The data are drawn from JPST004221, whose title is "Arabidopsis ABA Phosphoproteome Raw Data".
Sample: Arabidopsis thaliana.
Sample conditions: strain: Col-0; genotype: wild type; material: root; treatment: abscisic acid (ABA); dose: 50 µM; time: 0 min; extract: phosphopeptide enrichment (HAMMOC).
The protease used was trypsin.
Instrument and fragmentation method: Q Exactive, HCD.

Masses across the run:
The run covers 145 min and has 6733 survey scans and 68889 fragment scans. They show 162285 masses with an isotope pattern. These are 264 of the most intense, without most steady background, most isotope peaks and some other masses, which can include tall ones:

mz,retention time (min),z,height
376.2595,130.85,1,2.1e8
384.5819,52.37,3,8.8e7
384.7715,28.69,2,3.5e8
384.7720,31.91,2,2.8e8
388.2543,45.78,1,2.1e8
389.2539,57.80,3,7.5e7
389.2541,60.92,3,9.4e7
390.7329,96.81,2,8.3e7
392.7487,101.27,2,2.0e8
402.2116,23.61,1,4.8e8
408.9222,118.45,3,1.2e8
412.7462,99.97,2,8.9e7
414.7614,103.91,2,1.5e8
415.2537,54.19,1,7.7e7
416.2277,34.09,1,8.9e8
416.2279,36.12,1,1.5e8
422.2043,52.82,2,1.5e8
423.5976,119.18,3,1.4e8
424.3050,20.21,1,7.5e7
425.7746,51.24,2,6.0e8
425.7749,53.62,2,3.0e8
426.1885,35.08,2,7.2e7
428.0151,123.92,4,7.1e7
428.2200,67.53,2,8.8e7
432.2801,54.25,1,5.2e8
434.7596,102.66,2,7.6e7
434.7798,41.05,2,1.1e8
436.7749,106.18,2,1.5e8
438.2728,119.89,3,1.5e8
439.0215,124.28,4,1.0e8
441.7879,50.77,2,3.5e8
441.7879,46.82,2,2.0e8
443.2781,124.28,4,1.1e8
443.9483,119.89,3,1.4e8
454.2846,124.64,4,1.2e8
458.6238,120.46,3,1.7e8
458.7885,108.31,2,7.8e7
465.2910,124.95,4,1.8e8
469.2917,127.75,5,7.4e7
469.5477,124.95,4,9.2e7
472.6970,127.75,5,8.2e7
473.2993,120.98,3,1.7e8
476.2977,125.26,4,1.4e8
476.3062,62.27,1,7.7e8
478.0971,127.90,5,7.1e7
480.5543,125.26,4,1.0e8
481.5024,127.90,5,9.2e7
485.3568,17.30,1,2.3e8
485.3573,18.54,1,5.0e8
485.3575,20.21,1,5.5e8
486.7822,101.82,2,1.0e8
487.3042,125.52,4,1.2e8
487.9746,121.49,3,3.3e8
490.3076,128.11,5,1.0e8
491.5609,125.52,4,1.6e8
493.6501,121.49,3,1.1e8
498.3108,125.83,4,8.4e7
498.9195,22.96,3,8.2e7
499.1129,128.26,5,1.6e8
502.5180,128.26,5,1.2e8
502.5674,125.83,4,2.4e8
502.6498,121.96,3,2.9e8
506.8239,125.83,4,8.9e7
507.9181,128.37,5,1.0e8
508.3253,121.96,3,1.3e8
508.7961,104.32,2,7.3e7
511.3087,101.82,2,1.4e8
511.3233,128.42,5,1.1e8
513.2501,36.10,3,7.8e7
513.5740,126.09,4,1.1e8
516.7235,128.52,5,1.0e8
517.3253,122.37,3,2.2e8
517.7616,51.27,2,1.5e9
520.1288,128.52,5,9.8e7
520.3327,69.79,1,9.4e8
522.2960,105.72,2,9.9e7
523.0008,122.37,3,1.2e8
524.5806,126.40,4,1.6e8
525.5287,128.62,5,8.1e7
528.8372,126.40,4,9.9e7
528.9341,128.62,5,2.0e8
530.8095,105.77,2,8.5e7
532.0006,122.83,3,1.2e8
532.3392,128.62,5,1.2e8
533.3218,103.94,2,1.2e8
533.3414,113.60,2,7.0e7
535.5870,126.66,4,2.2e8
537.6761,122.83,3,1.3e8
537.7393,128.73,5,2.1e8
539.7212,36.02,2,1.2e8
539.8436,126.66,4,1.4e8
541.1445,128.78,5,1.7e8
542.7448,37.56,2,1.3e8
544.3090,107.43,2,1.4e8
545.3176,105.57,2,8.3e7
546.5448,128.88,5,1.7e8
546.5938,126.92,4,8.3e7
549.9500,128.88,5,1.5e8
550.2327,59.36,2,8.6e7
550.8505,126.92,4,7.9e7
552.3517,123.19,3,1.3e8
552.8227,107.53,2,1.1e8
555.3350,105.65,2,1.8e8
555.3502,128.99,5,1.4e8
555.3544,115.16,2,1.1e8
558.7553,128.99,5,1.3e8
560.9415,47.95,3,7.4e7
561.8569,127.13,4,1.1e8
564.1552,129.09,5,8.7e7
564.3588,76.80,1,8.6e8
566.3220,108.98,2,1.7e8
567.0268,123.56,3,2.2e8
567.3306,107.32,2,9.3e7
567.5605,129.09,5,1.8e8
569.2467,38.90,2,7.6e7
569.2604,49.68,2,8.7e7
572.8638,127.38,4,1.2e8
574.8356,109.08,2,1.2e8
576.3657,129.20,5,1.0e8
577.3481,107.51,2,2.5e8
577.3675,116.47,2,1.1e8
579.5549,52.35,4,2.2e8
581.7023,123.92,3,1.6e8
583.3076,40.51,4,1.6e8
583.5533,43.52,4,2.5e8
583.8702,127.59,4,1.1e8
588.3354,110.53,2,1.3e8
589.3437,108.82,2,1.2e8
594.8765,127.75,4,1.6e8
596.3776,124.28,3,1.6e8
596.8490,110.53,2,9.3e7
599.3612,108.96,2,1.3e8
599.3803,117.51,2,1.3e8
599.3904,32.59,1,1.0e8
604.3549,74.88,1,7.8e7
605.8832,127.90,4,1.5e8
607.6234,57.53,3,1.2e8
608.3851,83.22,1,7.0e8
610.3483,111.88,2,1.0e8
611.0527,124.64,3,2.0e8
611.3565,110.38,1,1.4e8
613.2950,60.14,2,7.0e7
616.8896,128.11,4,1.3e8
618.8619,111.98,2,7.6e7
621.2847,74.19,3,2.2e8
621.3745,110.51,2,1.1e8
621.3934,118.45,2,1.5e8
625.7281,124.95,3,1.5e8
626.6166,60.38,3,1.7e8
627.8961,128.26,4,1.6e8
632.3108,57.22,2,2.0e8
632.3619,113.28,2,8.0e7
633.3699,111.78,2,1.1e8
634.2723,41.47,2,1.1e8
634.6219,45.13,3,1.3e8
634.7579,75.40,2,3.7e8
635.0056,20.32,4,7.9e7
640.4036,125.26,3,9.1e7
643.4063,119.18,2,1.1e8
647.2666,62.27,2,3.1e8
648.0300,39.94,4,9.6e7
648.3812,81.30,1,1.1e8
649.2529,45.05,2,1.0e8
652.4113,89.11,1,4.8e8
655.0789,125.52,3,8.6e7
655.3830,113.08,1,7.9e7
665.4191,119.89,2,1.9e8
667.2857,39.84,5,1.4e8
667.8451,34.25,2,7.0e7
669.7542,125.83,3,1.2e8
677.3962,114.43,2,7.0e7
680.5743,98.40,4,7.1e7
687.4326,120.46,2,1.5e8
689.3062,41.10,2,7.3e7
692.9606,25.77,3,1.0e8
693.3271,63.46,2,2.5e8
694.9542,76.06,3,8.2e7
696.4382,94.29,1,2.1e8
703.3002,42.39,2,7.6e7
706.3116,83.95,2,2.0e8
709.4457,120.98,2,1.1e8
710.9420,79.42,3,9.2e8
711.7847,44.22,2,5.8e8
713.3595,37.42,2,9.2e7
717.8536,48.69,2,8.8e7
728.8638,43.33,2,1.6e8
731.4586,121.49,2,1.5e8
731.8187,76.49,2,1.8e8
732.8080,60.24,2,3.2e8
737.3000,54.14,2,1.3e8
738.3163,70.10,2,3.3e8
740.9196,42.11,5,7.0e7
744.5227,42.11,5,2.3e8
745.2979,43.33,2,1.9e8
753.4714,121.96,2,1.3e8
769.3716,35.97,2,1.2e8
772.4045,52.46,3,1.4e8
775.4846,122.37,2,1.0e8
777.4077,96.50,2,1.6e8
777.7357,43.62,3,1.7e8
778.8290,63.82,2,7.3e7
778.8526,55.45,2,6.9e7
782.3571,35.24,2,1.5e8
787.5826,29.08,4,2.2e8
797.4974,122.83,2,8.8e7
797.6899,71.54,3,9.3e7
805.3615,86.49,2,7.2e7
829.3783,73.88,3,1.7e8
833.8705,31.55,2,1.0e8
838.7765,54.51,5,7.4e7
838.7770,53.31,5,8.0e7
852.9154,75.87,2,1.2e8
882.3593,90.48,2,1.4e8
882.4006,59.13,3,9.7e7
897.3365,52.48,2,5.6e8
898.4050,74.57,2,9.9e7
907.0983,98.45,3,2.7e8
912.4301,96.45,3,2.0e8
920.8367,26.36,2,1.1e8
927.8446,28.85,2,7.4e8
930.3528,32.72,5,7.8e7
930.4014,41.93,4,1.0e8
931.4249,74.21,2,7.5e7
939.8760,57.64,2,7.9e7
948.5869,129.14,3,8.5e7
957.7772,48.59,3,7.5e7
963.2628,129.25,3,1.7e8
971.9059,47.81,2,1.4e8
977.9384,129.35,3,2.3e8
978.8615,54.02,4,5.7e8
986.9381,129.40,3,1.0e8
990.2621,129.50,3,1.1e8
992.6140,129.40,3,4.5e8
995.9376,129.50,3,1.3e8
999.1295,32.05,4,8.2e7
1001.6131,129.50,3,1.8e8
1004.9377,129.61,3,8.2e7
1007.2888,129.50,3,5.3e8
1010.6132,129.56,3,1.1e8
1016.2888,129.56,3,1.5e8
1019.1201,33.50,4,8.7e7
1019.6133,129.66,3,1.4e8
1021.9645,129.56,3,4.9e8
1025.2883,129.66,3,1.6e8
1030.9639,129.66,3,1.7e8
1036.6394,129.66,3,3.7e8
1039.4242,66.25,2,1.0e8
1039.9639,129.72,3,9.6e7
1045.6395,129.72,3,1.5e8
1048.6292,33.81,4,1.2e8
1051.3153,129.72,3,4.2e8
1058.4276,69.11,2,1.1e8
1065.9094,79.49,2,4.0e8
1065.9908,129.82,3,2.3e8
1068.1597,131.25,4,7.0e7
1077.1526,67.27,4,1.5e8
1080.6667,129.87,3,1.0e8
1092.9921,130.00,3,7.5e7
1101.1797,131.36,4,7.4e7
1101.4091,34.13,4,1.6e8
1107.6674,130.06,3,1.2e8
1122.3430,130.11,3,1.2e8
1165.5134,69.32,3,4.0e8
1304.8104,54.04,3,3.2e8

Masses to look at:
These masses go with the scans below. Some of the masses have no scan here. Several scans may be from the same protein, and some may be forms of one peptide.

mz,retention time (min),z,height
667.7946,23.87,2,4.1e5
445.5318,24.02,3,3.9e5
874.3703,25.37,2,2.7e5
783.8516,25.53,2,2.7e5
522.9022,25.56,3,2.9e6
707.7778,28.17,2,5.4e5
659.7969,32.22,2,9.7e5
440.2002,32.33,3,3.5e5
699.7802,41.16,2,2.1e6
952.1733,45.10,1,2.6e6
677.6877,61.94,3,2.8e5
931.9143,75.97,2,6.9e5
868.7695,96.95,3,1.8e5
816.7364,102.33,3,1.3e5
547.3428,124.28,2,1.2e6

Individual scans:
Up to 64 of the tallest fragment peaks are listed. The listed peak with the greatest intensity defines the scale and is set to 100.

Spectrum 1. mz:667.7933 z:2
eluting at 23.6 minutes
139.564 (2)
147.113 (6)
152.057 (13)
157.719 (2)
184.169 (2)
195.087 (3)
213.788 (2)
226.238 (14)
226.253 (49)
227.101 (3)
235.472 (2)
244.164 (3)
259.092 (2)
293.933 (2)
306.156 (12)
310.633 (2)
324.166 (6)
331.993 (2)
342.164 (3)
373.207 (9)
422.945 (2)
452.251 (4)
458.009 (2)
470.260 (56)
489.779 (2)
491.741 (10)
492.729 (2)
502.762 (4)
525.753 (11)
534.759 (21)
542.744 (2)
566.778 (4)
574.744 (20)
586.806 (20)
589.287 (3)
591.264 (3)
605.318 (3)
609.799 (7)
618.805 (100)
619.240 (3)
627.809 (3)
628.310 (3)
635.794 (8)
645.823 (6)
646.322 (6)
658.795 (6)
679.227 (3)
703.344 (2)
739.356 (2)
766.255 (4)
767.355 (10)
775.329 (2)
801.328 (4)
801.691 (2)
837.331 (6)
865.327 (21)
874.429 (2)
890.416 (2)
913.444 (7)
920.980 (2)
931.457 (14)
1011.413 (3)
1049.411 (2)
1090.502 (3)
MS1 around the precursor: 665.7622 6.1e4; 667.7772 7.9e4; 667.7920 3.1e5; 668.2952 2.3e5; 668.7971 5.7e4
Peaks accounted for: 147.113 (y1 +K) | 373.207 (y3 +PE) | 470.260 (y4 +P) | 1011.413 (y9) | 574.744 (y10 2+ +H) | 324.166 (b3 +SVH) | 766.255 (b7) | 865.327 (b8 +V) | 452.251 (y4-H2O) | 913.444 (y9-H3PO4) | 525.753 (y10-H3PO4 2+) | 542.744 (y10-CH4SO 2+) | 306.156 (b3-H2O) | 767.355 (b8-H3PO4) | 801.328 (b8-CH4SO) | 1090.502 (b11-H3PO4) | 837.331 (a8) | 618.805 (prec-H3PO4 2+) | 635.794 (prec-CH4SO 2+) | 658.795 (prec-H2O 2+) | 195.087 (int. HG) | 227.101 (int. PE)
Putative IDs:
#1 SVHGS(+79.97)AM(+15.99)VPPEK - 0.65
#2 S(+79.97)VHGSAM(+15.99)VPPEK - 0.30
The peaks do not settle the modification site.

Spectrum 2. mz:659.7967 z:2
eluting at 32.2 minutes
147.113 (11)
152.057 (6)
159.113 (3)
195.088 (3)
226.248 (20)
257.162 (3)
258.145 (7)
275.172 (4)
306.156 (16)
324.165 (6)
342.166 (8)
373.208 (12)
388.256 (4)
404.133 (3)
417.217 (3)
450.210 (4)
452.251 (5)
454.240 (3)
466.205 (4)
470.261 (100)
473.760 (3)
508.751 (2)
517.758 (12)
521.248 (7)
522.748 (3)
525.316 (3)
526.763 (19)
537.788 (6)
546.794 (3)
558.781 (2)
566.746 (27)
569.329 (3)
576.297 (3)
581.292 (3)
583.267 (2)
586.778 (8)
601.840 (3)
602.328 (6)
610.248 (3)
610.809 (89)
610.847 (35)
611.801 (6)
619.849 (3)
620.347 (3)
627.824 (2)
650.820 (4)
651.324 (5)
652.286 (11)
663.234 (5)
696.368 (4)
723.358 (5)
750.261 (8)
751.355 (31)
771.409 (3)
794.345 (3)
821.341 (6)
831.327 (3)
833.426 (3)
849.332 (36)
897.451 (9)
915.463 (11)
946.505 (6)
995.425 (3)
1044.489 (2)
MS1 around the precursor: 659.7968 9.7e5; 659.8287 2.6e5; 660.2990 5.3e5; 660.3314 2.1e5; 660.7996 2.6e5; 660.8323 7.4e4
Peaks accounted for: 147.113 (y1 +K) | 373.208 (y3 +PE) | 470.261 (y4 +P) | 569.329 (y5 +V) | 771.409 (y7 +AM) | 995.425 (y9 +GS(+79.97)) | 566.746 (y10 2+ +H) | 324.165 (b3 +SVH) | 750.261 (b7) | 849.332 (b8 +V) | 258.145 (y2-H2O) | 452.251 (y4-H2O) | 897.451 (y9-H3PO4) | 517.758 (y10-H3PO4 2+) | 306.156 (b3-H2O) | 450.210 (b5-H3PO4) | 521.248 (b6-H3PO4) | 652.286 (b7-H3PO4) | 751.355 (b8-H3PO4) | 831.327 (b8-H2O) | 159.113 (a2) | 821.341 (a8) | 610.809 (prec-H3PO4 2+) | 195.088 (int. HG)
Putative IDs:
#1 SVHGS(+79.97)AMVPPEK - 0.85
#2 S(+79.97)VHGSAMVPPEK - 0.15
The peaks do not settle the modification site.

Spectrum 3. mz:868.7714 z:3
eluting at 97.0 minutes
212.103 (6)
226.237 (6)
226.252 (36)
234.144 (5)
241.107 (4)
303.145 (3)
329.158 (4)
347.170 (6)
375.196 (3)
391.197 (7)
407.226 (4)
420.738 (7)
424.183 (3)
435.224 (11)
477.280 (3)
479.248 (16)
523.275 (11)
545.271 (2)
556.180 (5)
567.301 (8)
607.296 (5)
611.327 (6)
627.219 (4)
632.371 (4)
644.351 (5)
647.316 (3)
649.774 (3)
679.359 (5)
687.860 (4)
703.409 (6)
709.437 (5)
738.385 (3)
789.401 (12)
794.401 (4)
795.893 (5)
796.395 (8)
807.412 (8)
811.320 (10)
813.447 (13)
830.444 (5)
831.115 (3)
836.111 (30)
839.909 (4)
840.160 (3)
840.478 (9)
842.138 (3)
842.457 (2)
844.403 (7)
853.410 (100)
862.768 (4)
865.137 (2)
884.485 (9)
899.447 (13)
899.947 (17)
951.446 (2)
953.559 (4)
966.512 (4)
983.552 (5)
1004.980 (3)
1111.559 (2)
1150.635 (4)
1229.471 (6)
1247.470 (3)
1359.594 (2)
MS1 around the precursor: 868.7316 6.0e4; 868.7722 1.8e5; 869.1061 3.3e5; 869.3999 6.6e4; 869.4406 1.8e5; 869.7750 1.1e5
Peaks accounted for: 632.371 (y6) | 703.409 (y7 +A) | 420.738 (y8 2+ +H) | 953.559 (y9 +I) | 477.280 (y9 2+) | 687.860 (y14 2+) | 899.447 (y19 2+) | 607.296 (b5) | 807.412 (b7 +SI) | 951.446 (b19 2+) | 709.437 (b7-H3PO4) | 789.401 (b7-H2O) | 836.111 (prec-H3PO4 3+) | 862.768 (prec-H2O 3+) | 212.103 (int. PGG) | 424.183 (int. PGGPD) | 899.947 (y19 2+ iso1)
Putative IDs:
#1 RGS(+79.97)IISIPGGPDGGGSYIHASALVSR - 0.85

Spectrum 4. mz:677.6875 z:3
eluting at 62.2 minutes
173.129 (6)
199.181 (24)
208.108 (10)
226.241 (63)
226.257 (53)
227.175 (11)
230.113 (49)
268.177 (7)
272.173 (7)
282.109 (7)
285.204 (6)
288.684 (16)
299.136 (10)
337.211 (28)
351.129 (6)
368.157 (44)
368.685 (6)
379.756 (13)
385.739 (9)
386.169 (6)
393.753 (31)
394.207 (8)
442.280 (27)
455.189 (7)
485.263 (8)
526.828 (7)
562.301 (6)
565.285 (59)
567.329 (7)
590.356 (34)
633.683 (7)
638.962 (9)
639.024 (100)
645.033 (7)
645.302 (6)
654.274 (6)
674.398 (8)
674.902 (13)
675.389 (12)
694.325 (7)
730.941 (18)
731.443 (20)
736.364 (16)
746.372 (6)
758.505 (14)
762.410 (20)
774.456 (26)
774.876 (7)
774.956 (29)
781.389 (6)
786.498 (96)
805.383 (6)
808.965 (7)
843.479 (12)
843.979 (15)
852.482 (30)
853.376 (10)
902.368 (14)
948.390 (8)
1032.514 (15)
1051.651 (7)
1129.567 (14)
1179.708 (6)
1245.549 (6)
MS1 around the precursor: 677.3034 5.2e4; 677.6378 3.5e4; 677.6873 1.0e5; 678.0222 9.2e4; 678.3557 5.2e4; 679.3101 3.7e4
Peaks accounted for: 230.113 (y2 +PN) | 1245.549 (y12) | 285.204 (b2 +KR) | 288.684 (b5 2+ +PPP) | 337.211 (b6 2+ +P) | 786.498 (b7 +L) | 393.753 (b7 2+) | 442.280 (b8 2+ +P) | 1179.708 (b11 +PAQ) | 590.356 (b11 2+) | 674.398 (b13 2+ +PA) | 730.941 (b14 2+ +I) | 774.456 (b15 2+ +S) | 299.136 (y3-H3PO4) | 386.169 (y4-H3PO4) | 268.177 (b2-NH3) | 808.965 (b16-H2O 2+) | 852.482 (b17-H3PO4 2+) | 758.505 (a7) | 645.033 (prec-H3PO4 3+) | 394.207 (int. PPAQ) | 562.301 (int. PPAQPA) | 674.902 (b13 2+ iso1) | 731.443 (b14 2+ iso1) | 774.956 (b15 2+ iso1)
Putative IDs:
#1 KRPPPPLPPAQPAISSS(+79.97)PN - 0.60
#2 KRPPPPLPPAQPAISS(+79.97)SPN - 0.35
The peaks do not settle the modification site.

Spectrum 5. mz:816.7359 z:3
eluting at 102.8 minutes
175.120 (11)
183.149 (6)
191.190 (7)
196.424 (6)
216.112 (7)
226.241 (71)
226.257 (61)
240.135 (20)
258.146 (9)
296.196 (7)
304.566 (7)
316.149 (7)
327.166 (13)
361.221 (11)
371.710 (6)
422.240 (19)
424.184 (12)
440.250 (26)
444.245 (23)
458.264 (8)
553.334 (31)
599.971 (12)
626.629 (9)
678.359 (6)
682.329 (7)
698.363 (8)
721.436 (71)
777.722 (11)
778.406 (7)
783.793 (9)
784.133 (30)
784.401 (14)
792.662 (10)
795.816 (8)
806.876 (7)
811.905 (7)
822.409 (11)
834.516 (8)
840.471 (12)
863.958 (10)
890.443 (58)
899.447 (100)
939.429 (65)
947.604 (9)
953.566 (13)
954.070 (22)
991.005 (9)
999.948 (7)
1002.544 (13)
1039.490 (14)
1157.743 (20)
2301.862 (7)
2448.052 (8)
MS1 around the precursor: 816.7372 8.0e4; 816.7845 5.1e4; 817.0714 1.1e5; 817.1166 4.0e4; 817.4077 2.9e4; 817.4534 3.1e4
Peaks accounted for: 175.120 (y1 +R) | 361.221 (y3 +VS) | 840.471 (y8) | 953.566 (y9 +I) | 939.429 (y19 2+) | 1039.490 (y21 2+ +SI) | 258.146 (b3 +GSI) | 458.264 (b5 +IS) | 890.443 (y19-H3PO4 2+) | 240.135 (b3-H2O) | 440.250 (b5-H2O) | 553.334 (b6-H2O) | 424.184 (int. PGGPD)
Putative IDs:
#1 GSIISIPGGPDGGGS(+79.97)YIHASALVSR - 0.60
#2 GSIIS(+79.97)IPGGPDGGGSYIHASALVSR - 0.25
The peaks do not settle the modification site.

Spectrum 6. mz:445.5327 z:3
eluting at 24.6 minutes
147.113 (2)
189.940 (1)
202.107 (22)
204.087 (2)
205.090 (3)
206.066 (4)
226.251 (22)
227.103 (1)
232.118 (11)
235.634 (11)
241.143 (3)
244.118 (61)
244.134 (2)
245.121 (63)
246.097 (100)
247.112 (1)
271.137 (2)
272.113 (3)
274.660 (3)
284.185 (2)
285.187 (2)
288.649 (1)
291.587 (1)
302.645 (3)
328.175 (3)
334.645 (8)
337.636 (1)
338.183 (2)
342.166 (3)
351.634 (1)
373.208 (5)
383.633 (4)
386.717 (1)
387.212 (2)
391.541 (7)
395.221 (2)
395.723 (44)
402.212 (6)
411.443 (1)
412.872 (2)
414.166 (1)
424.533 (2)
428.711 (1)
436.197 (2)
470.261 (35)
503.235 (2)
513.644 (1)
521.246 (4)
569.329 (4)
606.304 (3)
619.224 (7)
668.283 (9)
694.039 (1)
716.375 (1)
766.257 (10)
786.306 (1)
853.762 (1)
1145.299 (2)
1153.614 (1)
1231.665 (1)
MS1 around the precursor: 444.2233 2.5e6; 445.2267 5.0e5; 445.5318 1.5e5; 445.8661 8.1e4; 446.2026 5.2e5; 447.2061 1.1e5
Compared with scan 2, this peptide measures about 16.00 Da heavier. Shared peaks include that scan's y1, y3, y4 and y5. Moved by the same mass: scan 2's b7 to 766.257.
Peaks accounted for: 147.113 (y1 +K) | 373.208 (y3 +PE) | 470.261 (y4 +P) | 235.634 (y4 2+) | 569.329 (y5 +V) | 619.224 (b6) | 766.257 (b7 +M(+15.99)) | 383.633 (b7 2+) | 428.711 (y8-H3PO4 2+) | 521.246 (b6-H3PO4) | 668.283 (b7-H3PO4) | 334.645 (b7-H3PO4 2+) | 412.872 (prec-H3PO4 3+)
Putative IDs:
#1 SVHGS(+79.97)AM(+15.99)VPPEK - 0.65
#2 S(+79.97)VHGSAM(+15.99)VPPEK - 0.30
The peaks do not settle the modification site.

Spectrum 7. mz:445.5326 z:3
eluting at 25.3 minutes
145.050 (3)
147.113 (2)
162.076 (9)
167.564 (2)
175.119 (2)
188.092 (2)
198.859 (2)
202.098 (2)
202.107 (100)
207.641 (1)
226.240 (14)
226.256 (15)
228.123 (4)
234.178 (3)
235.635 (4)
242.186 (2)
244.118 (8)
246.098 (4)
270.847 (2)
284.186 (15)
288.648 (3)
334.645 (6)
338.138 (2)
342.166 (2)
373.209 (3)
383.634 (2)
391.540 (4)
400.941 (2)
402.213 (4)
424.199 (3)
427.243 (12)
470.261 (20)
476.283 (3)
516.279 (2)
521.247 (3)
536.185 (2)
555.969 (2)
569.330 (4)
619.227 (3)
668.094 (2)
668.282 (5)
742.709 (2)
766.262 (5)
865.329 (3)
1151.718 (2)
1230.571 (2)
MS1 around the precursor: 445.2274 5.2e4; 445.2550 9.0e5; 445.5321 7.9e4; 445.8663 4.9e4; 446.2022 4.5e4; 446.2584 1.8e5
Against scan 2, the neutral mass is about 16.00 Da heavier. Shared peaks include that scan's y1, y3, y4 and y5. Shifted by that mass: scan 2's b7 to 766.262, b8 to 865.329.
Peaks accounted for: 147.113 (y1 +K) | 373.209 (y3 +PE) | 470.261 (y4 +P) | 235.635 (y4 2+) | 569.330 (y5 +V) | 619.227 (b6) | 766.262 (b7 +M(+15.99)) | 383.634 (b7 2+) | 865.329 (b8 +V) | 521.247 (b6-H3PO4) | 668.282 (b7-H3PO4) | 334.645 (b7-H3PO4 2+) | 424.199 (prec-CH4SO 3+)
Putative IDs:
#1 SVHGS(+79.97)AM(+15.99)VPPEK - 0.60
#2 S(+79.97)VHGSAM(+15.99)VPPEK - 0.30
The peaks do not settle the modification site.

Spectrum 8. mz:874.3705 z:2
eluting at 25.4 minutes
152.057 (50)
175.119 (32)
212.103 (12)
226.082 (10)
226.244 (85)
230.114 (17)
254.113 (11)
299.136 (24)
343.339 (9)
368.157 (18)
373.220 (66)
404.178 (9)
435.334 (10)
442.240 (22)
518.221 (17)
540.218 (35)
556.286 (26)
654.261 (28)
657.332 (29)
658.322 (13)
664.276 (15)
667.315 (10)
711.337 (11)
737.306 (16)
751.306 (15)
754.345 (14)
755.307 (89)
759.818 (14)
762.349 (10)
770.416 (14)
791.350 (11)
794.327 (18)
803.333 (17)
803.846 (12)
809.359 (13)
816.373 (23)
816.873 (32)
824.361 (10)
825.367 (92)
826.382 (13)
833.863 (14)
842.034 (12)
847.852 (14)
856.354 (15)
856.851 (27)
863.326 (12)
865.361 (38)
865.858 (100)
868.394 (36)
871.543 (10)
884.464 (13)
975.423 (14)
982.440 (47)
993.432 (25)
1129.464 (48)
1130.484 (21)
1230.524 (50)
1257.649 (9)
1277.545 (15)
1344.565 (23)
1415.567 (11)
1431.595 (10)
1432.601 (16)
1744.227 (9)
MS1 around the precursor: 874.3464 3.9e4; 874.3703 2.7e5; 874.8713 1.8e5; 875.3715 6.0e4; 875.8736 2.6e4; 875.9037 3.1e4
Peaks accounted for: 175.119 (y1 +R) | 373.220 (y3 +PT) | 540.218 (y4 +S(+79.97)) | 654.261 (y5 +N) | 755.307 (y6 +T) | 868.394 (y7 +L) | 982.440 (y8 +N) | 1129.464 (y9 +M(+15.99)) | 1230.524 (y10 +T) | 1344.565 (y11 +N) | 1431.595 (y12 +S) | 759.818 (y13 2+ +S) | 803.333 (y14 2+ +S) | 230.114 (b3 +AAS) | 404.178 (b5 +SS) | 518.221 (b6 +N) | 993.432 (b10) | 442.240 (y4-H3PO4) | 556.286 (y5-H3PO4) | 657.332 (y6-H3PO4) | 770.416 (y7-H3PO4) | 884.464 (y8-H3PO4) | 664.276 (y11-NH3 2+) | 667.315 (y12-H3PO4 2+) | 751.306 (y13-NH3 2+) | 754.345 (y14-H3PO4 2+) | 794.327 (y14-H2O 2+) | 212.103 (b3-H2O) | 299.136 (b4-H2O) | 863.326 (b9-NH3) | 975.423 (b10-H2O) | 1277.545 (b13-H3PO4) | 865.361 (prec-H2O 2+) | 865.858 (prec-NH3 2+) | 1432.601 (y12 iso1)
Putative IDs:
#1 AASSSNTM(+15.99)NLTNS(+79.97)PTR - 0.98

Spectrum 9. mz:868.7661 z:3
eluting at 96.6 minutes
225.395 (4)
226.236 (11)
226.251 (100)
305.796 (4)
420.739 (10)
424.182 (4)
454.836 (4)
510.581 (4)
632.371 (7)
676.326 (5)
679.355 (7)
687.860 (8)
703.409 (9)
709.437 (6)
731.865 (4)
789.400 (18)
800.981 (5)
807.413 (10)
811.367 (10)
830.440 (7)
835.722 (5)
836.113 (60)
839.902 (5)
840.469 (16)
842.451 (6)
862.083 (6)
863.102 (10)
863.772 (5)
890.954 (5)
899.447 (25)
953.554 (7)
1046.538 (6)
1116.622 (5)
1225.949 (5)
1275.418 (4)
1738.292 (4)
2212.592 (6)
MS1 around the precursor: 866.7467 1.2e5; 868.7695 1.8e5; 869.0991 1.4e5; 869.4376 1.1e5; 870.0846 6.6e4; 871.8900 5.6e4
The same precursor as scan 3 and at about the same time. Shared peaks include scan 3's b7, y6, y7, y8 2+, y9, y14 2+ and y19 2+.
Peaks accounted for: 632.371 (y6) | 703.409 (y7 +A) | 840.469 (y8 +H) | 420.739 (y8 2+) | 953.554 (y9 +I) | 1116.622 (y10 +Y) | 687.860 (y14 2+) | 899.447 (y19 2+) | 807.413 (b7) | 709.437 (b7-H3PO4) | 789.400 (b7-H2O) | 836.113 (prec-H3PO4 3+) | 863.102 (prec-NH3 3+) | 424.182 (int. PGGPD)
Putative IDs:
#1 RGS(+79.97)IISIPGGPDGGGSYIHASALVSR - 0.85
#2 RGSIIS(+79.97)IPGGPDGGGSYIHASALVSR - 0.05
The peaks do not settle the modification site.

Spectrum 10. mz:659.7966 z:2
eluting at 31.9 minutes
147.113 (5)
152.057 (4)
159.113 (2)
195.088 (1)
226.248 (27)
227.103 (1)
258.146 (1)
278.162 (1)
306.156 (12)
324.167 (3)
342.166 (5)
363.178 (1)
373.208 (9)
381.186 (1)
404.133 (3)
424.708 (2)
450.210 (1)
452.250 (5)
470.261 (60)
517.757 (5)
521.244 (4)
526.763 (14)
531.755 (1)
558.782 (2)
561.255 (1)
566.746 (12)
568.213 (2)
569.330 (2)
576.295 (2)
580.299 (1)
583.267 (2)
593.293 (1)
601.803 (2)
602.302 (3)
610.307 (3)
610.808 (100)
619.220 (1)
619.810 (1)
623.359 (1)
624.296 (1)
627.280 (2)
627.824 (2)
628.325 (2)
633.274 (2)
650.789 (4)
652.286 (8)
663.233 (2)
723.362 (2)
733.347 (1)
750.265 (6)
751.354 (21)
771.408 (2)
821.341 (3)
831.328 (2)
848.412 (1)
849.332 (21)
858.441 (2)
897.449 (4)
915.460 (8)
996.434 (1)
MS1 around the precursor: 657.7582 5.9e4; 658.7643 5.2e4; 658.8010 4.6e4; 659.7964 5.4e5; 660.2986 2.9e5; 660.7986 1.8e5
Same precursor as scan 2 and at about the same time. A modification may sit on another residue here, which would move the fragments between the two sites. Recurring here: scan 2's b7, b8, y1, y3, y4, y5 and y7.
Peaks accounted for: 147.113 (y1 +K) | 373.208 (y3 +PE) | 470.261 (y4 +P) | 569.330 (y5 +V) | 771.408 (y7 +AM) | 858.441 (y8 +S) | 915.460 (y9 +G) | 526.763 (y10 2+ +H) | 576.295 (y11 2+ +V) | 404.133 (b3 +S(+79.97)VH) | 619.220 (b6 +GSA) | 750.265 (b7 +M) | 849.332 (b8 +V) | 258.146 (y2-H2O) | 452.250 (y4-H2O) | 897.449 (y9-H2O) | 517.757 (y10-H2O 2+) | 306.156 (b3-H3PO4) | 363.178 (b4-H3PO4) | 450.210 (b5-H3PO4) | 521.244 (b6-H3PO4) | 652.286 (b7-H3PO4) | 751.354 (b8-H3PO4) | 831.328 (b8-H2O) | 848.412 (b9-H3PO4) | 424.708 (b9-H3PO4 2+) | 821.341 (a8) | 610.808 (prec-H3PO4 2+) | 650.789 (prec-H2O 2+) | 195.088 (int. HG) | 227.103 (int. PE) | 381.186 (int. VHGS)
Putative IDs:
#1 S(+79.97)VHGSAMVPPEK - 0.90
#2 SVHGS(+79.97)AMVPPEK - 0.05
The peaks do not settle the modification site.

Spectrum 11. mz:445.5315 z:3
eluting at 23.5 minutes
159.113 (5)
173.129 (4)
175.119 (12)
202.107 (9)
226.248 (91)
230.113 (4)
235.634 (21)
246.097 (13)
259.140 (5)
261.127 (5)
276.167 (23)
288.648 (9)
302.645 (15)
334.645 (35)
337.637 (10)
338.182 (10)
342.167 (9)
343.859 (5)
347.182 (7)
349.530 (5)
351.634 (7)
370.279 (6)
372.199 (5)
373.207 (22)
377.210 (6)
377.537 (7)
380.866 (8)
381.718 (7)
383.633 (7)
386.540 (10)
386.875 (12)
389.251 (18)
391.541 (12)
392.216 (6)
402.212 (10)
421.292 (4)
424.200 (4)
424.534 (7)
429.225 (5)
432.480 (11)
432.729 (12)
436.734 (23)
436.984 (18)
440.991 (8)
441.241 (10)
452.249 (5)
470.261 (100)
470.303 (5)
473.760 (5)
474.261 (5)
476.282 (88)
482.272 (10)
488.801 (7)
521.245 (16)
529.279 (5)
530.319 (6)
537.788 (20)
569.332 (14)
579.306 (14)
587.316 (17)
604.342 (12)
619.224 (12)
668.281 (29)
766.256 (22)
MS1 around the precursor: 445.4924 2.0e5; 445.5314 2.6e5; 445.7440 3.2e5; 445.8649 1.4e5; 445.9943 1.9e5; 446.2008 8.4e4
Relative to scan 2, this peptide measures about 15.99 Da heavier. Shared peaks include scan 2's y3, y4 and y5. Shifted by that mass: scan 2's b7 to 766.256.
Peaks accounted for: 373.207 (y3 +PEK) | 470.261 (y4 +P) | 235.634 (y4 2+) | 569.332 (y5 +V) | 619.224 (b6) | 766.256 (b7 +M(+15.99)) | 383.633 (b7 2+) | 452.249 (y4-H2O) | 521.245 (b6-H3PO4) | 261.127 (b6-H3PO4 2+) | 668.281 (b7-H3PO4) | 334.645 (b7-H3PO4 2+) | 159.113 (a2) | 424.200 (prec-CH4SO 3+)
Putative IDs:
#1 SVHGS(+79.97)AM(+15.99)VPPEK - 0.60
#2 S(+79.97)VHGSAM(+15.99)VPPEK - 0.30
The peaks do not settle the modification site.

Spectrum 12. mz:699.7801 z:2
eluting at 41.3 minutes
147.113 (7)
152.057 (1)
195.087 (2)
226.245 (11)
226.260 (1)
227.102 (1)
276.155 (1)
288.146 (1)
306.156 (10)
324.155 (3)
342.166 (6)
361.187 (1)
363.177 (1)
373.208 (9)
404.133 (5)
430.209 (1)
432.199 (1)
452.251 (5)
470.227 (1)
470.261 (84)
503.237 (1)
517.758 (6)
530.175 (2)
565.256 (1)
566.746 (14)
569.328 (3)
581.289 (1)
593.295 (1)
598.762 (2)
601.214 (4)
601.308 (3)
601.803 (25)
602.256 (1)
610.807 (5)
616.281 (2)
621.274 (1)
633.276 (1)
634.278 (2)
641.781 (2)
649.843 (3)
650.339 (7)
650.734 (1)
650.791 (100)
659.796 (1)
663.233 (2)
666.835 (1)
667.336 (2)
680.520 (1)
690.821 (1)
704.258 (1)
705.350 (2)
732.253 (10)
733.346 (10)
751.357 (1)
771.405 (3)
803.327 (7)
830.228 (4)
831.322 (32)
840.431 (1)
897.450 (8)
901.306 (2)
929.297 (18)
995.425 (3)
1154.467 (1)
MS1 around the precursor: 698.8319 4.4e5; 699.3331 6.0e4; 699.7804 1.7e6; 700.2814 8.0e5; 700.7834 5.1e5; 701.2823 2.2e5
Against scan 2, this peptide measures about 79.97 Da heavier. Recurring here: that scan's y1, y3, y4, y5, y7, y9 and y10 2+. Moved by the same mass: scan 2's b3 to 404.133, b7 to 830.228, b8 to 929.297.
Peaks accounted for: 147.113 (y1 +K) | 276.155 (y2 +E) | 373.208 (y3 +P) | 470.261 (y4 +P) | 569.328 (y5 +V) | 771.405 (y7 +AM) | 995.425 (y9 +GS(+79.97)) | 566.746 (y10 2+ +H) | 616.281 (y11 2+ +V) | 404.133 (b3 +S(+79.97)VH) | 830.228 (b7) | 929.297 (b8 +V) | 452.251 (y4-H2O) | 840.431 (y8-H3PO4) | 897.450 (y9-H3PO4) | 517.758 (y10-H3PO4 2+) | 306.156 (b3-H3PO4) | 363.177 (b4-H3PO4) | 530.175 (b5-H3PO4) | 601.214 (b6-H3PO4) | 732.253 (b7-H3PO4) | 831.322 (b8-H3PO4) | 1154.467 (b11-H3PO4) | 901.306 (a8) | 650.791 (prec-H3PO4 2+) | 195.087 (int. HG) | 227.102 (int. PE) | 324.155 (int. PPE)
Putative IDs:
#1 S(+79.97)VHGS(+79.97)AMVPPEK - 0.99

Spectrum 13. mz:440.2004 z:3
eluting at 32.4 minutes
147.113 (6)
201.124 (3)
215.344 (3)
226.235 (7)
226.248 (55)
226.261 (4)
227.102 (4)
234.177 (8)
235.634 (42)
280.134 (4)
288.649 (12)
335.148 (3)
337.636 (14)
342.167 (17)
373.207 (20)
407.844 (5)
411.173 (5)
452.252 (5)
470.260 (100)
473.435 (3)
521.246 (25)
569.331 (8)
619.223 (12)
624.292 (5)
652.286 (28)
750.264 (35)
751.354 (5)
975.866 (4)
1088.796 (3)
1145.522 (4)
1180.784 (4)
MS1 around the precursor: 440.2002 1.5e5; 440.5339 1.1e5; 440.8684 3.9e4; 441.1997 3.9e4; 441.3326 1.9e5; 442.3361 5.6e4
The same neutral mass as scan 2, in a different charge state and at about the same time. A modification may sit on another residue here, which would move the fragments between the two sites. Shared peaks include scan 2's b7, y1, y3, y4 and y5.
Peaks accounted for: 147.113 (y1 +K) | 373.207 (y3 +PE) | 470.260 (y4 +P) | 235.634 (y4 2+) | 569.331 (y5 +V) | 619.223 (b6) | 750.264 (b7 +M) | 452.252 (y4-H2O) | 521.246 (b6-H3PO4) | 652.286 (b7-H3PO4) | 751.354 (b8-H3PO4) | 227.102 (int. PE)
Putative IDs:
#1 S(+79.97)VHGSAMVPPEK - 0.60
#2 SVHGS(+79.97)AMVPPEK - 0.30
The peaks do not settle the modification site.

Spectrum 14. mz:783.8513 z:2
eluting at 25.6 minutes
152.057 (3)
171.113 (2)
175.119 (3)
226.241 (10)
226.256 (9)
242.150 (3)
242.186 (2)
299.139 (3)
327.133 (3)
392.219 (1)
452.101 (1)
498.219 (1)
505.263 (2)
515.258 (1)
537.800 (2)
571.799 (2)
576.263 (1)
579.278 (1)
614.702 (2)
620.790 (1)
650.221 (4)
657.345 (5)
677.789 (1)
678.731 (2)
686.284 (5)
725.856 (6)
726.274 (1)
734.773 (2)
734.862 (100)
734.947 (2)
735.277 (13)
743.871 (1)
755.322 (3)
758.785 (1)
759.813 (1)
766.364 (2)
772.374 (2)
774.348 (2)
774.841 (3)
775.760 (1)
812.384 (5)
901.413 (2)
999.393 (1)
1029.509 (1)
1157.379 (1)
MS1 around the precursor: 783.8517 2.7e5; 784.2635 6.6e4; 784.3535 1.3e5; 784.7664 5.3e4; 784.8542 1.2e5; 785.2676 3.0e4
Peaks accounted for: 175.119 (y1 +R) | 498.219 (y3 +S(+79.97)R) | 755.322 (y6 +GAE) | 999.393 (y8 +ED) | 620.790 (y10 2+ +LK) | 327.133 (b2 +YY) | 812.384 (b6) | 657.345 (y6-H3PO4) | 772.374 (y7-H3PO4) | 901.413 (y8-H3PO4) | 1029.509 (y9-H3PO4) | 515.258 (y9-H3PO4 2+) | 571.799 (y10-H3PO4 2+) | 299.139 (a2) | 734.862 (prec-H3PO4 2+) | 774.841 (prec-H2O 2+) | 242.186 (int. LK)
Putative IDs:
#1 YYLKEDGAES(+79.97)RR - 0.99

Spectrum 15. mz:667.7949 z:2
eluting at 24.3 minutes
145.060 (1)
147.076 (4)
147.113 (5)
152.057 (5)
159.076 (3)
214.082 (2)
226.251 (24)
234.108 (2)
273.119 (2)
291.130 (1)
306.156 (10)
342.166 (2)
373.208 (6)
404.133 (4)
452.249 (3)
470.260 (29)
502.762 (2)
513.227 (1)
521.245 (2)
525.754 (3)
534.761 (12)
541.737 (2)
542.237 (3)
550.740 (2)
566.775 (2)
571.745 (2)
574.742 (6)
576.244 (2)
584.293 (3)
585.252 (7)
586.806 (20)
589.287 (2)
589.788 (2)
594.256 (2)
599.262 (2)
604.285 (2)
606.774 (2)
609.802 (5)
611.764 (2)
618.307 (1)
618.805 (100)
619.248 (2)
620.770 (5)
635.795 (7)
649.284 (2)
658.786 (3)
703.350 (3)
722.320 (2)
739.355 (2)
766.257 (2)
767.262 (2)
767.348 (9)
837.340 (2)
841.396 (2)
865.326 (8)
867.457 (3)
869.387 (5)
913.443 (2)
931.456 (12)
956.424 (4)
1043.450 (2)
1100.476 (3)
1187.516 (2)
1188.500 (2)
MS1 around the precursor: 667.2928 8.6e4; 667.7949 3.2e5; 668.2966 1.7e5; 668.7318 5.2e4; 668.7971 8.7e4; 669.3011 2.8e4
Against scan 2, the neutral mass is about 16.00 Da heavier. The peaks in common include that scan's y1, y3 and y4. Moved by the same mass: that scan's b7 to 766.257, b8 to 865.326.
Peaks accounted for: 147.113 (y1 +K) | 373.208 (y3 +PE) | 470.260 (y4 +P) | 931.456 (y9) | 534.761 (y10 2+ +H) | 584.293 (y11 2+ +V) | 404.133 (b3 +S(+79.97)VH) | 766.257 (b7) | 865.326 (b8 +V) | 452.249 (y4-H2O) | 867.457 (y9-CH4SO) | 913.443 (y9-H2O) | 502.762 (y10-CH4SO 2+) | 525.754 (y10-H2O 2+) | 306.156 (b3-H3PO4) | 521.245 (b6-H3PO4) | 767.348 (b8-H3PO4) | 618.805 (prec-H3PO4 2+) | 635.795 (prec-CH4SO 2+) | 658.786 (prec-H2O 2+) | 145.060 (int. GS) | 159.076 (int. SA)
Putative IDs:
#1 S(+79.97)VHGSAM(+15.99)VPPEK - 0.99

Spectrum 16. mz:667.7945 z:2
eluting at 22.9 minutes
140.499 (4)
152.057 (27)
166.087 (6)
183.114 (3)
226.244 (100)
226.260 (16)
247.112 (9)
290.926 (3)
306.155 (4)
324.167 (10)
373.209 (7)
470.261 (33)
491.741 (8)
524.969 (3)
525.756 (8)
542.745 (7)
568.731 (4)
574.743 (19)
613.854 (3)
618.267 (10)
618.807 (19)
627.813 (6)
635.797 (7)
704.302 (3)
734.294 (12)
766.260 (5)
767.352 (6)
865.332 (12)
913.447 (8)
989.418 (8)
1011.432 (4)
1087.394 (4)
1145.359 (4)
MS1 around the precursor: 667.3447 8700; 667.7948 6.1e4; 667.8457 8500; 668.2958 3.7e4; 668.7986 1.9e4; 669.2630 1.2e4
Same precursor as scan 15. A modification may sit on another residue here, which would move the fragments between the two sites. The peaks in common include scan 15's b7, b8, y3 and y4.
Peaks accounted for: 373.209 (y3 +PEK) | 470.261 (y4 +P) | 1011.432 (y9) | 574.743 (y10 2+ +H) | 324.167 (b3 +SVH) | 766.260 (b7) | 865.332 (b8 +V) | 913.447 (y9-H3PO4) | 525.756 (y10-H3PO4 2+) | 542.745 (y10-CH4SO 2+) | 306.155 (b3-H2O) | 767.352 (b8-H3PO4) | 618.807 (prec-H3PO4 2+) | 635.797 (prec-CH4SO 2+)
Putative IDs:
#1 SVHGS(+79.97)AM(+15.99)VPPEK - 0.90

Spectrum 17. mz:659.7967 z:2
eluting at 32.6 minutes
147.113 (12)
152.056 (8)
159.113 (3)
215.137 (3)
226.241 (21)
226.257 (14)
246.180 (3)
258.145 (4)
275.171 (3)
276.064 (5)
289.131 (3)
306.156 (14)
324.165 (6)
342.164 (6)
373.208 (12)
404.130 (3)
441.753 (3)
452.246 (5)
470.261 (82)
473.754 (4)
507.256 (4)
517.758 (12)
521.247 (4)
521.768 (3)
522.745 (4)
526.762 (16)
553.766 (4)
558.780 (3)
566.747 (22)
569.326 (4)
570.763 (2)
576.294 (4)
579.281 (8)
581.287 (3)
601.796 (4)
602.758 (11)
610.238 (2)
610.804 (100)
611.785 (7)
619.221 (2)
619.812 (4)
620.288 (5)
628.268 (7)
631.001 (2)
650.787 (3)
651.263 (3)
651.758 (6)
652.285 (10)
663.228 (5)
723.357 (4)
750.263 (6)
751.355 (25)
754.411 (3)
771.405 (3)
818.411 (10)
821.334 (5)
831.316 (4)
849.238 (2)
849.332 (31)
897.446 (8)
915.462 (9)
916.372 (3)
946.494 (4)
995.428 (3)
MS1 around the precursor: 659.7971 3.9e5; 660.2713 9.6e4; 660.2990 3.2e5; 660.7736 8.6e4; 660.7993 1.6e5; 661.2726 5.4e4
Same precursor as scan 2 and at about the same time. The peaks in common include that scan's b8, y1, y3, y4, y5, y7, y9 and y10 2+.
Peaks accounted for: 147.113 (y1 +K) | 373.208 (y3 +PE) | 470.261 (y4 +P) | 569.326 (y5 +V) | 771.405 (y7 +AM) | 995.428 (y9 +GS(+79.97)) | 566.747 (y10 2+ +H) | 324.165 (b3 +SVH) | 619.221 (b6 +GS(+79.97)A) | 750.263 (b7 +M) | 849.332 (b8 +V) | 258.145 (y2-H2O) | 452.246 (y4-H2O) | 897.446 (y9-H3PO4) | 517.758 (y10-H3PO4 2+) | 306.156 (b3-H2O) | 521.247 (b6-H3PO4) | 652.285 (b7-H3PO4) | 751.355 (b8-H3PO4) | 831.316 (b8-H2O) | 159.113 (a2) | 821.334 (a8) | 610.804 (prec-H3PO4 2+) | 650.787 (prec-H2O 2+)
Putative IDs:
#1 SVHGS(+79.97)AMVPPEK - 0.85
#2 S(+79.97)VHGSAMVPPEK - 0.15
The peaks do not settle the modification site.

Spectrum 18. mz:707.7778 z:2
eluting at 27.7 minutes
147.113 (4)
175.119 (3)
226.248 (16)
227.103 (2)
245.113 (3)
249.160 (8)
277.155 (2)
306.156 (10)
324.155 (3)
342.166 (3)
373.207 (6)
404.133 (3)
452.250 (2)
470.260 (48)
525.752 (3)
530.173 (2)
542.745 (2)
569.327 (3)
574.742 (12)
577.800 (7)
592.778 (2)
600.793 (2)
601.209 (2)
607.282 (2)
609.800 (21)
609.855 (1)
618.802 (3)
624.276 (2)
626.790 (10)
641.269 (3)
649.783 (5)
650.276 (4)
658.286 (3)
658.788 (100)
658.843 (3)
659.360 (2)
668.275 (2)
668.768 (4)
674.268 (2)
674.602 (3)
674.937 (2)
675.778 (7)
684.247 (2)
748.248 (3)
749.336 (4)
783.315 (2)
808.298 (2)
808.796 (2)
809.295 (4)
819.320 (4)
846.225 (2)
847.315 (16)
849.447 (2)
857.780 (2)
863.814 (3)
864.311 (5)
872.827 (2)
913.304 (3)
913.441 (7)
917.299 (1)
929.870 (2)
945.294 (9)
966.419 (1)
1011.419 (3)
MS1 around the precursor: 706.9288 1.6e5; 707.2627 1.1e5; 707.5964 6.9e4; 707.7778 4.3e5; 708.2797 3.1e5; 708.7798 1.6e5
Relative to scan 15, this peptide measures about 79.97 Da heavier. Shared peaks include scan 15's b3, y1, y3 and y4. Shifted by that mass, divided by the ion's charge: scan 15's b7 to 846.225, b8 to 945.294, y9 to 1011.419, y10 2+ to 574.742, y11 2+ to 624.276.
Peaks accounted for: 147.113 (y1 +K) | 373.207 (y3 +PE) | 470.260 (y4 +P) | 569.327 (y5 +V) | 1011.419 (y9) | 574.742 (y10 2+ +H) | 624.276 (y11 2+ +V) | 404.133 (b3 +S(+79.97)VH) | 846.225 (b7) | 945.294 (b8 +V) | 452.250 (y4-H2O) | 913.441 (y9-H3PO4) | 525.752 (y10-H3PO4 2+) | 542.745 (y10-CH4SO 2+) | 306.156 (b3-H3PO4) | 530.173 (b5-H3PO4) | 601.209 (b6-H3PO4) | 748.248 (b7-H3PO4) | 847.315 (b8-H3PO4) | 917.299 (a8) | 658.788 (prec-H3PO4 2+) | 675.778 (prec-CH4SO 2+) | 227.103 (int. PE) | 324.155 (int. PPE)
Putative IDs:
#1 S(+79.97)VHGS(+79.97)AM(+15.99)VPPEK - 0.99

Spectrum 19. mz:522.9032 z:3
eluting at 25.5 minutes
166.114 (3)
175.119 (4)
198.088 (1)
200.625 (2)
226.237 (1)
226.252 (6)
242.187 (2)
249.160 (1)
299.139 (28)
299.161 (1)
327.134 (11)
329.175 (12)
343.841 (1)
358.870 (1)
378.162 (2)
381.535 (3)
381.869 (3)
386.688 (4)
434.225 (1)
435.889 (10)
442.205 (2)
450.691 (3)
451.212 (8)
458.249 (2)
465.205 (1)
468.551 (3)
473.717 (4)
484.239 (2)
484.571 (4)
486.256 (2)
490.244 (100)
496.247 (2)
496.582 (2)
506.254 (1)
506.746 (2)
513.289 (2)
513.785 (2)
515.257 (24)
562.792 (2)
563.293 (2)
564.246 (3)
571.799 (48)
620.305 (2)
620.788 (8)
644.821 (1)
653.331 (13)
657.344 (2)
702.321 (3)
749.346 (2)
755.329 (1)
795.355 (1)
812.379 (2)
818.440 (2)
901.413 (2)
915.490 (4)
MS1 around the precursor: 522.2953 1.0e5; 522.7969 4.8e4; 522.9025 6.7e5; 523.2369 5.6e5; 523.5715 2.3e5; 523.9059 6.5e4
The same neutral mass as scan 14, at another charge and at about the same time. Recurring here: scan 14's b2, b6, y1, y6 and y10 2+.
Peaks accounted for: 175.119 (y1 +R) | 166.114 (y2 2+ +R) | 755.329 (y6) | 378.162 (y6 2+) | 564.246 (y9 2+ +KED) | 620.788 (y10 2+ +L) | 702.321 (y11 2+ +Y) | 468.551 (y11 3+) | 327.134 (b2 +YY) | 812.379 (b6) | 200.625 (y3-H3PO4 2+) | 657.344 (y6-H3PO4) | 329.175 (y6-H3PO4 2+) | 386.688 (y7-H3PO4 2+) | 901.413 (y8-H3PO4) | 451.212 (y8-H3PO4 2+) | 515.257 (y9-H3PO4 2+) | 571.799 (y10-H3PO4 2+) | 653.331 (y11-H3PO4 2+) | 795.355 (b6-NH3) | 299.139 (a2) | 490.244 (prec-H3PO4 3+) | 242.187 (int. LK) | 486.256 (int. LKED)
Putative IDs:
#1 YYLKEDGAES(+79.97)RR - 0.99

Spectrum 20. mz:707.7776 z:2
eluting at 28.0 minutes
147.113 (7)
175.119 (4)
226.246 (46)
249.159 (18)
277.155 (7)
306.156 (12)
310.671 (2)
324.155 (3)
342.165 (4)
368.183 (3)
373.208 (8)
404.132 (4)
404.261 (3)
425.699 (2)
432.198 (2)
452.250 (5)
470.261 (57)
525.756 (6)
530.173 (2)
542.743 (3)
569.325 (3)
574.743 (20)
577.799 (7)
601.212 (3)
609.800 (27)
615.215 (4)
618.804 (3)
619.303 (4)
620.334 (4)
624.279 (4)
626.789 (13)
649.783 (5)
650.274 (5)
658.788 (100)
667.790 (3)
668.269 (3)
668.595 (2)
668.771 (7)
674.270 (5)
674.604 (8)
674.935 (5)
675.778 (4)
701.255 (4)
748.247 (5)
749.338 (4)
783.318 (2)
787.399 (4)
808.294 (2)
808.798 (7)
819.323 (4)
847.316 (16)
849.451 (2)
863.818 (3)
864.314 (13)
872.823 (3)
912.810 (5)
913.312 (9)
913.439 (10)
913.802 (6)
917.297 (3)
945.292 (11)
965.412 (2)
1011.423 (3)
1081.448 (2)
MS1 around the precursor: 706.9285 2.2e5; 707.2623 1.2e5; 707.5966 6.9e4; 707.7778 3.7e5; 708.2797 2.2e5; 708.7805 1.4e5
The same precursor as scan 18 and at about the same time. Recurring here: that scan's b8, y1, y3, y4, y5, y9, y10 2+ and y11 2+.
Peaks accounted for: 147.113 (y1 +K) | 373.208 (y3 +PE) | 470.261 (y4 +P) | 569.325 (y5 +V) | 787.399 (y7 +AM(+15.99)) | 1011.423 (y9 +GS(+79.97)) | 574.743 (y10 2+ +H) | 624.279 (y11 2+ +V) | 404.132 (b3 +S(+79.97)VH) | 945.292 (b8) | 452.250 (y4-H2O) | 913.439 (y9-H3PO4) | 525.756 (y10-H3PO4 2+) | 542.743 (y10-CH4SO 2+) | 306.156 (b3-H3PO4) | 530.173 (b5-H3PO4) | 601.212 (b6-H3PO4) | 748.247 (b7-H3PO4) | 847.316 (b8-H3PO4) | 917.297 (a8) | 658.788 (prec-H3PO4 2+) | 675.778 (prec-CH4SO 2+) | 324.155 (int. PPE)
Putative IDs:
#1 S(+79.97)VHGS(+79.97)AM(+15.99)VPPEK - 0.99

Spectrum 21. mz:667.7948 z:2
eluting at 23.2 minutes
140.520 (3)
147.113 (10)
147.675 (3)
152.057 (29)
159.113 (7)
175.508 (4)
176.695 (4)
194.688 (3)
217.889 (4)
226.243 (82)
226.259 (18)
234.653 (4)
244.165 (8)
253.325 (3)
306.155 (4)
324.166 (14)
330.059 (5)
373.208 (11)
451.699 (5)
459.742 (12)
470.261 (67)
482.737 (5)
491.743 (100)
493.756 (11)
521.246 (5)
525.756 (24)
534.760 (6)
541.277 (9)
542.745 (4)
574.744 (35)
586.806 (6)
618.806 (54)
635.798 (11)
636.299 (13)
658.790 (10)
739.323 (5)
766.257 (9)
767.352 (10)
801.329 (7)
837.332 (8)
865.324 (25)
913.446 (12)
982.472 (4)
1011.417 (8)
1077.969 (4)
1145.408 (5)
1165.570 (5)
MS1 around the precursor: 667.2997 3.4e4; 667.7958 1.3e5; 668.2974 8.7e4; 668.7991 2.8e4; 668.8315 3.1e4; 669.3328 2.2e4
The same precursor as scan 15. A modification may sit on another residue here, which would move the fragments between the two sites. Shared peaks include that scan's b7, b8, y1, y3 and y4.
Peaks accounted for: 147.113 (y1 +K) | 373.208 (y3 +PE) | 470.261 (y4 +P) | 1011.417 (y9) | 574.744 (y10 2+ +H) | 324.166 (b3 +SVH) | 766.257 (b7) | 865.324 (b8 +V) | 913.446 (y9-H3PO4) | 525.756 (y10-H3PO4 2+) | 542.745 (y10-CH4SO 2+) | 306.155 (b3-H2O) | 521.246 (b6-H3PO4) | 767.352 (b8-H3PO4) | 801.329 (b8-CH4SO) | 159.113 (a2) | 837.332 (a8) | 618.806 (prec-H3PO4 2+) | 635.798 (prec-CH4SO 2+) | 658.790 (prec-H2O 2+) | 636.299 (prec-CH4SO 2+ iso1)
Putative IDs:
#1 SVHGS(+79.97)AM(+15.99)VPPEK - 0.99

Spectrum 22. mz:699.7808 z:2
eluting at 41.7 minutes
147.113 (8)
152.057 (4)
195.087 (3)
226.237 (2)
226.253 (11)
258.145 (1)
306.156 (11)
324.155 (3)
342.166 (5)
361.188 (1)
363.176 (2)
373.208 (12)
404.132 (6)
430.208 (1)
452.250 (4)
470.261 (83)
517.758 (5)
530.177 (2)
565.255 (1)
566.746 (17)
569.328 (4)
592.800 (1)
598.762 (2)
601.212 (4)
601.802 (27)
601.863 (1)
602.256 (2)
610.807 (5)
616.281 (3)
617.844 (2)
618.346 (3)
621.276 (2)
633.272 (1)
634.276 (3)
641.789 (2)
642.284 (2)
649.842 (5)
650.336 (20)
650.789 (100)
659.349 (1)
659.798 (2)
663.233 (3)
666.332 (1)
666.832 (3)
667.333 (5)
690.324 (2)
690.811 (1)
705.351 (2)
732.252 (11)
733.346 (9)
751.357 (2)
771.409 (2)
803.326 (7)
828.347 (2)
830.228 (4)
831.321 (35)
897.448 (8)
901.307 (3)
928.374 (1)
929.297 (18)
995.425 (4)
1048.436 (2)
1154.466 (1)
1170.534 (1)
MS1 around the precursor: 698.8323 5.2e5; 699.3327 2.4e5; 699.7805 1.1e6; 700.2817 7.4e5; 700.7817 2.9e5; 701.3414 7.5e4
Same precursor as scan 12 and at about the same time. Recurring here: scan 12's y1, y3, y4, y5, y7, y9, y10 2+ and y11 2+.
Peaks accounted for: 147.113 (y1 +K) | 373.208 (y3 +PE) | 470.261 (y4 +P) | 569.328 (y5 +V) | 771.409 (y7 +AM) | 995.425 (y9 +GS(+79.97)) | 566.746 (y10 2+ +H) | 616.281 (y11 2+ +V) | 404.132 (b3 +S(+79.97)VH) | 830.228 (b7) | 929.297 (b8 +V) | 258.145 (y2-H2O) | 452.250 (y4-H2O) | 897.448 (y9-H3PO4) | 517.758 (y10-H3PO4 2+) | 306.156 (b3-H3PO4) | 363.176 (b4-H3PO4) | 530.177 (b5-H3PO4) | 601.212 (b6-H3PO4) | 732.252 (b7-H3PO4) | 831.321 (b8-H3PO4) | 928.374 (b9-H3PO4) | 1154.466 (b11-H3PO4) | 901.307 (a8) | 650.789 (prec-H3PO4 2+) | 195.087 (int. HG) | 324.155 (int. PPE)
Putative IDs:
#1 S(+79.97)VHGS(+79.97)AMVPPEK - 0.99

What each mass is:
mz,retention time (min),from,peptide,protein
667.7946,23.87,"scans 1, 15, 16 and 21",SVHGS(+79.97)AM(+15.99)VPPEK,MSSP1
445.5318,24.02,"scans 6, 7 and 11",SVHGS(+79.97)AM(+15.99)VPPEK (site uncertain),MSSP1
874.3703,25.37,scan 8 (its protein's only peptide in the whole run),AASSSNTM(+15.99)NLTNS(+79.97)PTR,hypothetical protein (A0A7G2FKC8) (rests on one peptide)
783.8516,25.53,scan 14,YYLKEDGAES(+79.97)RR,MSSP1
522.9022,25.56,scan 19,YYLKEDGAES(+79.97)RR,MSSP1
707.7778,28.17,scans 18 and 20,S(+79.97)VHGS(+79.97)AM(+15.99)VPPEK,MSSP1
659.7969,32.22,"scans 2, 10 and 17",S(+79.97)VHGSAMVPPEK (site uncertain),MSSP1
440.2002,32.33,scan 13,S(+79.97)VHGSAMVPPEK (site uncertain),MSSP1
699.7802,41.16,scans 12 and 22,S(+79.97)VHGS(+79.97)AMVPPEK,MSSP1
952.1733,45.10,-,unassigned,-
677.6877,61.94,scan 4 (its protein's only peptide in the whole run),KRPPPPLPPAQPAISSS(+79.97)PN (site uncertain),LSH4 (rests on one peptide)
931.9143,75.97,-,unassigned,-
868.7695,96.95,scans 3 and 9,RGS(+79.97)IISIPGGPDGGGSYIHASALVSR,MSSP1
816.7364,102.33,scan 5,GSIISIPGGPDGGGS(+79.97)YIHASALVSR (site uncertain),MSSP1
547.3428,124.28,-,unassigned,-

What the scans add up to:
- Scans 1, 2, 3, 5, 6, 7, 9, 10, 11, 12, 13, 14, 15, 16, 17, 18, 19, 20, 21 and 22: 4 peptides of Monosaccharide-sensing protein 1 (MSSP1, Q96290). These scans cover residues 437-473 and 480-491 of its 734 residues.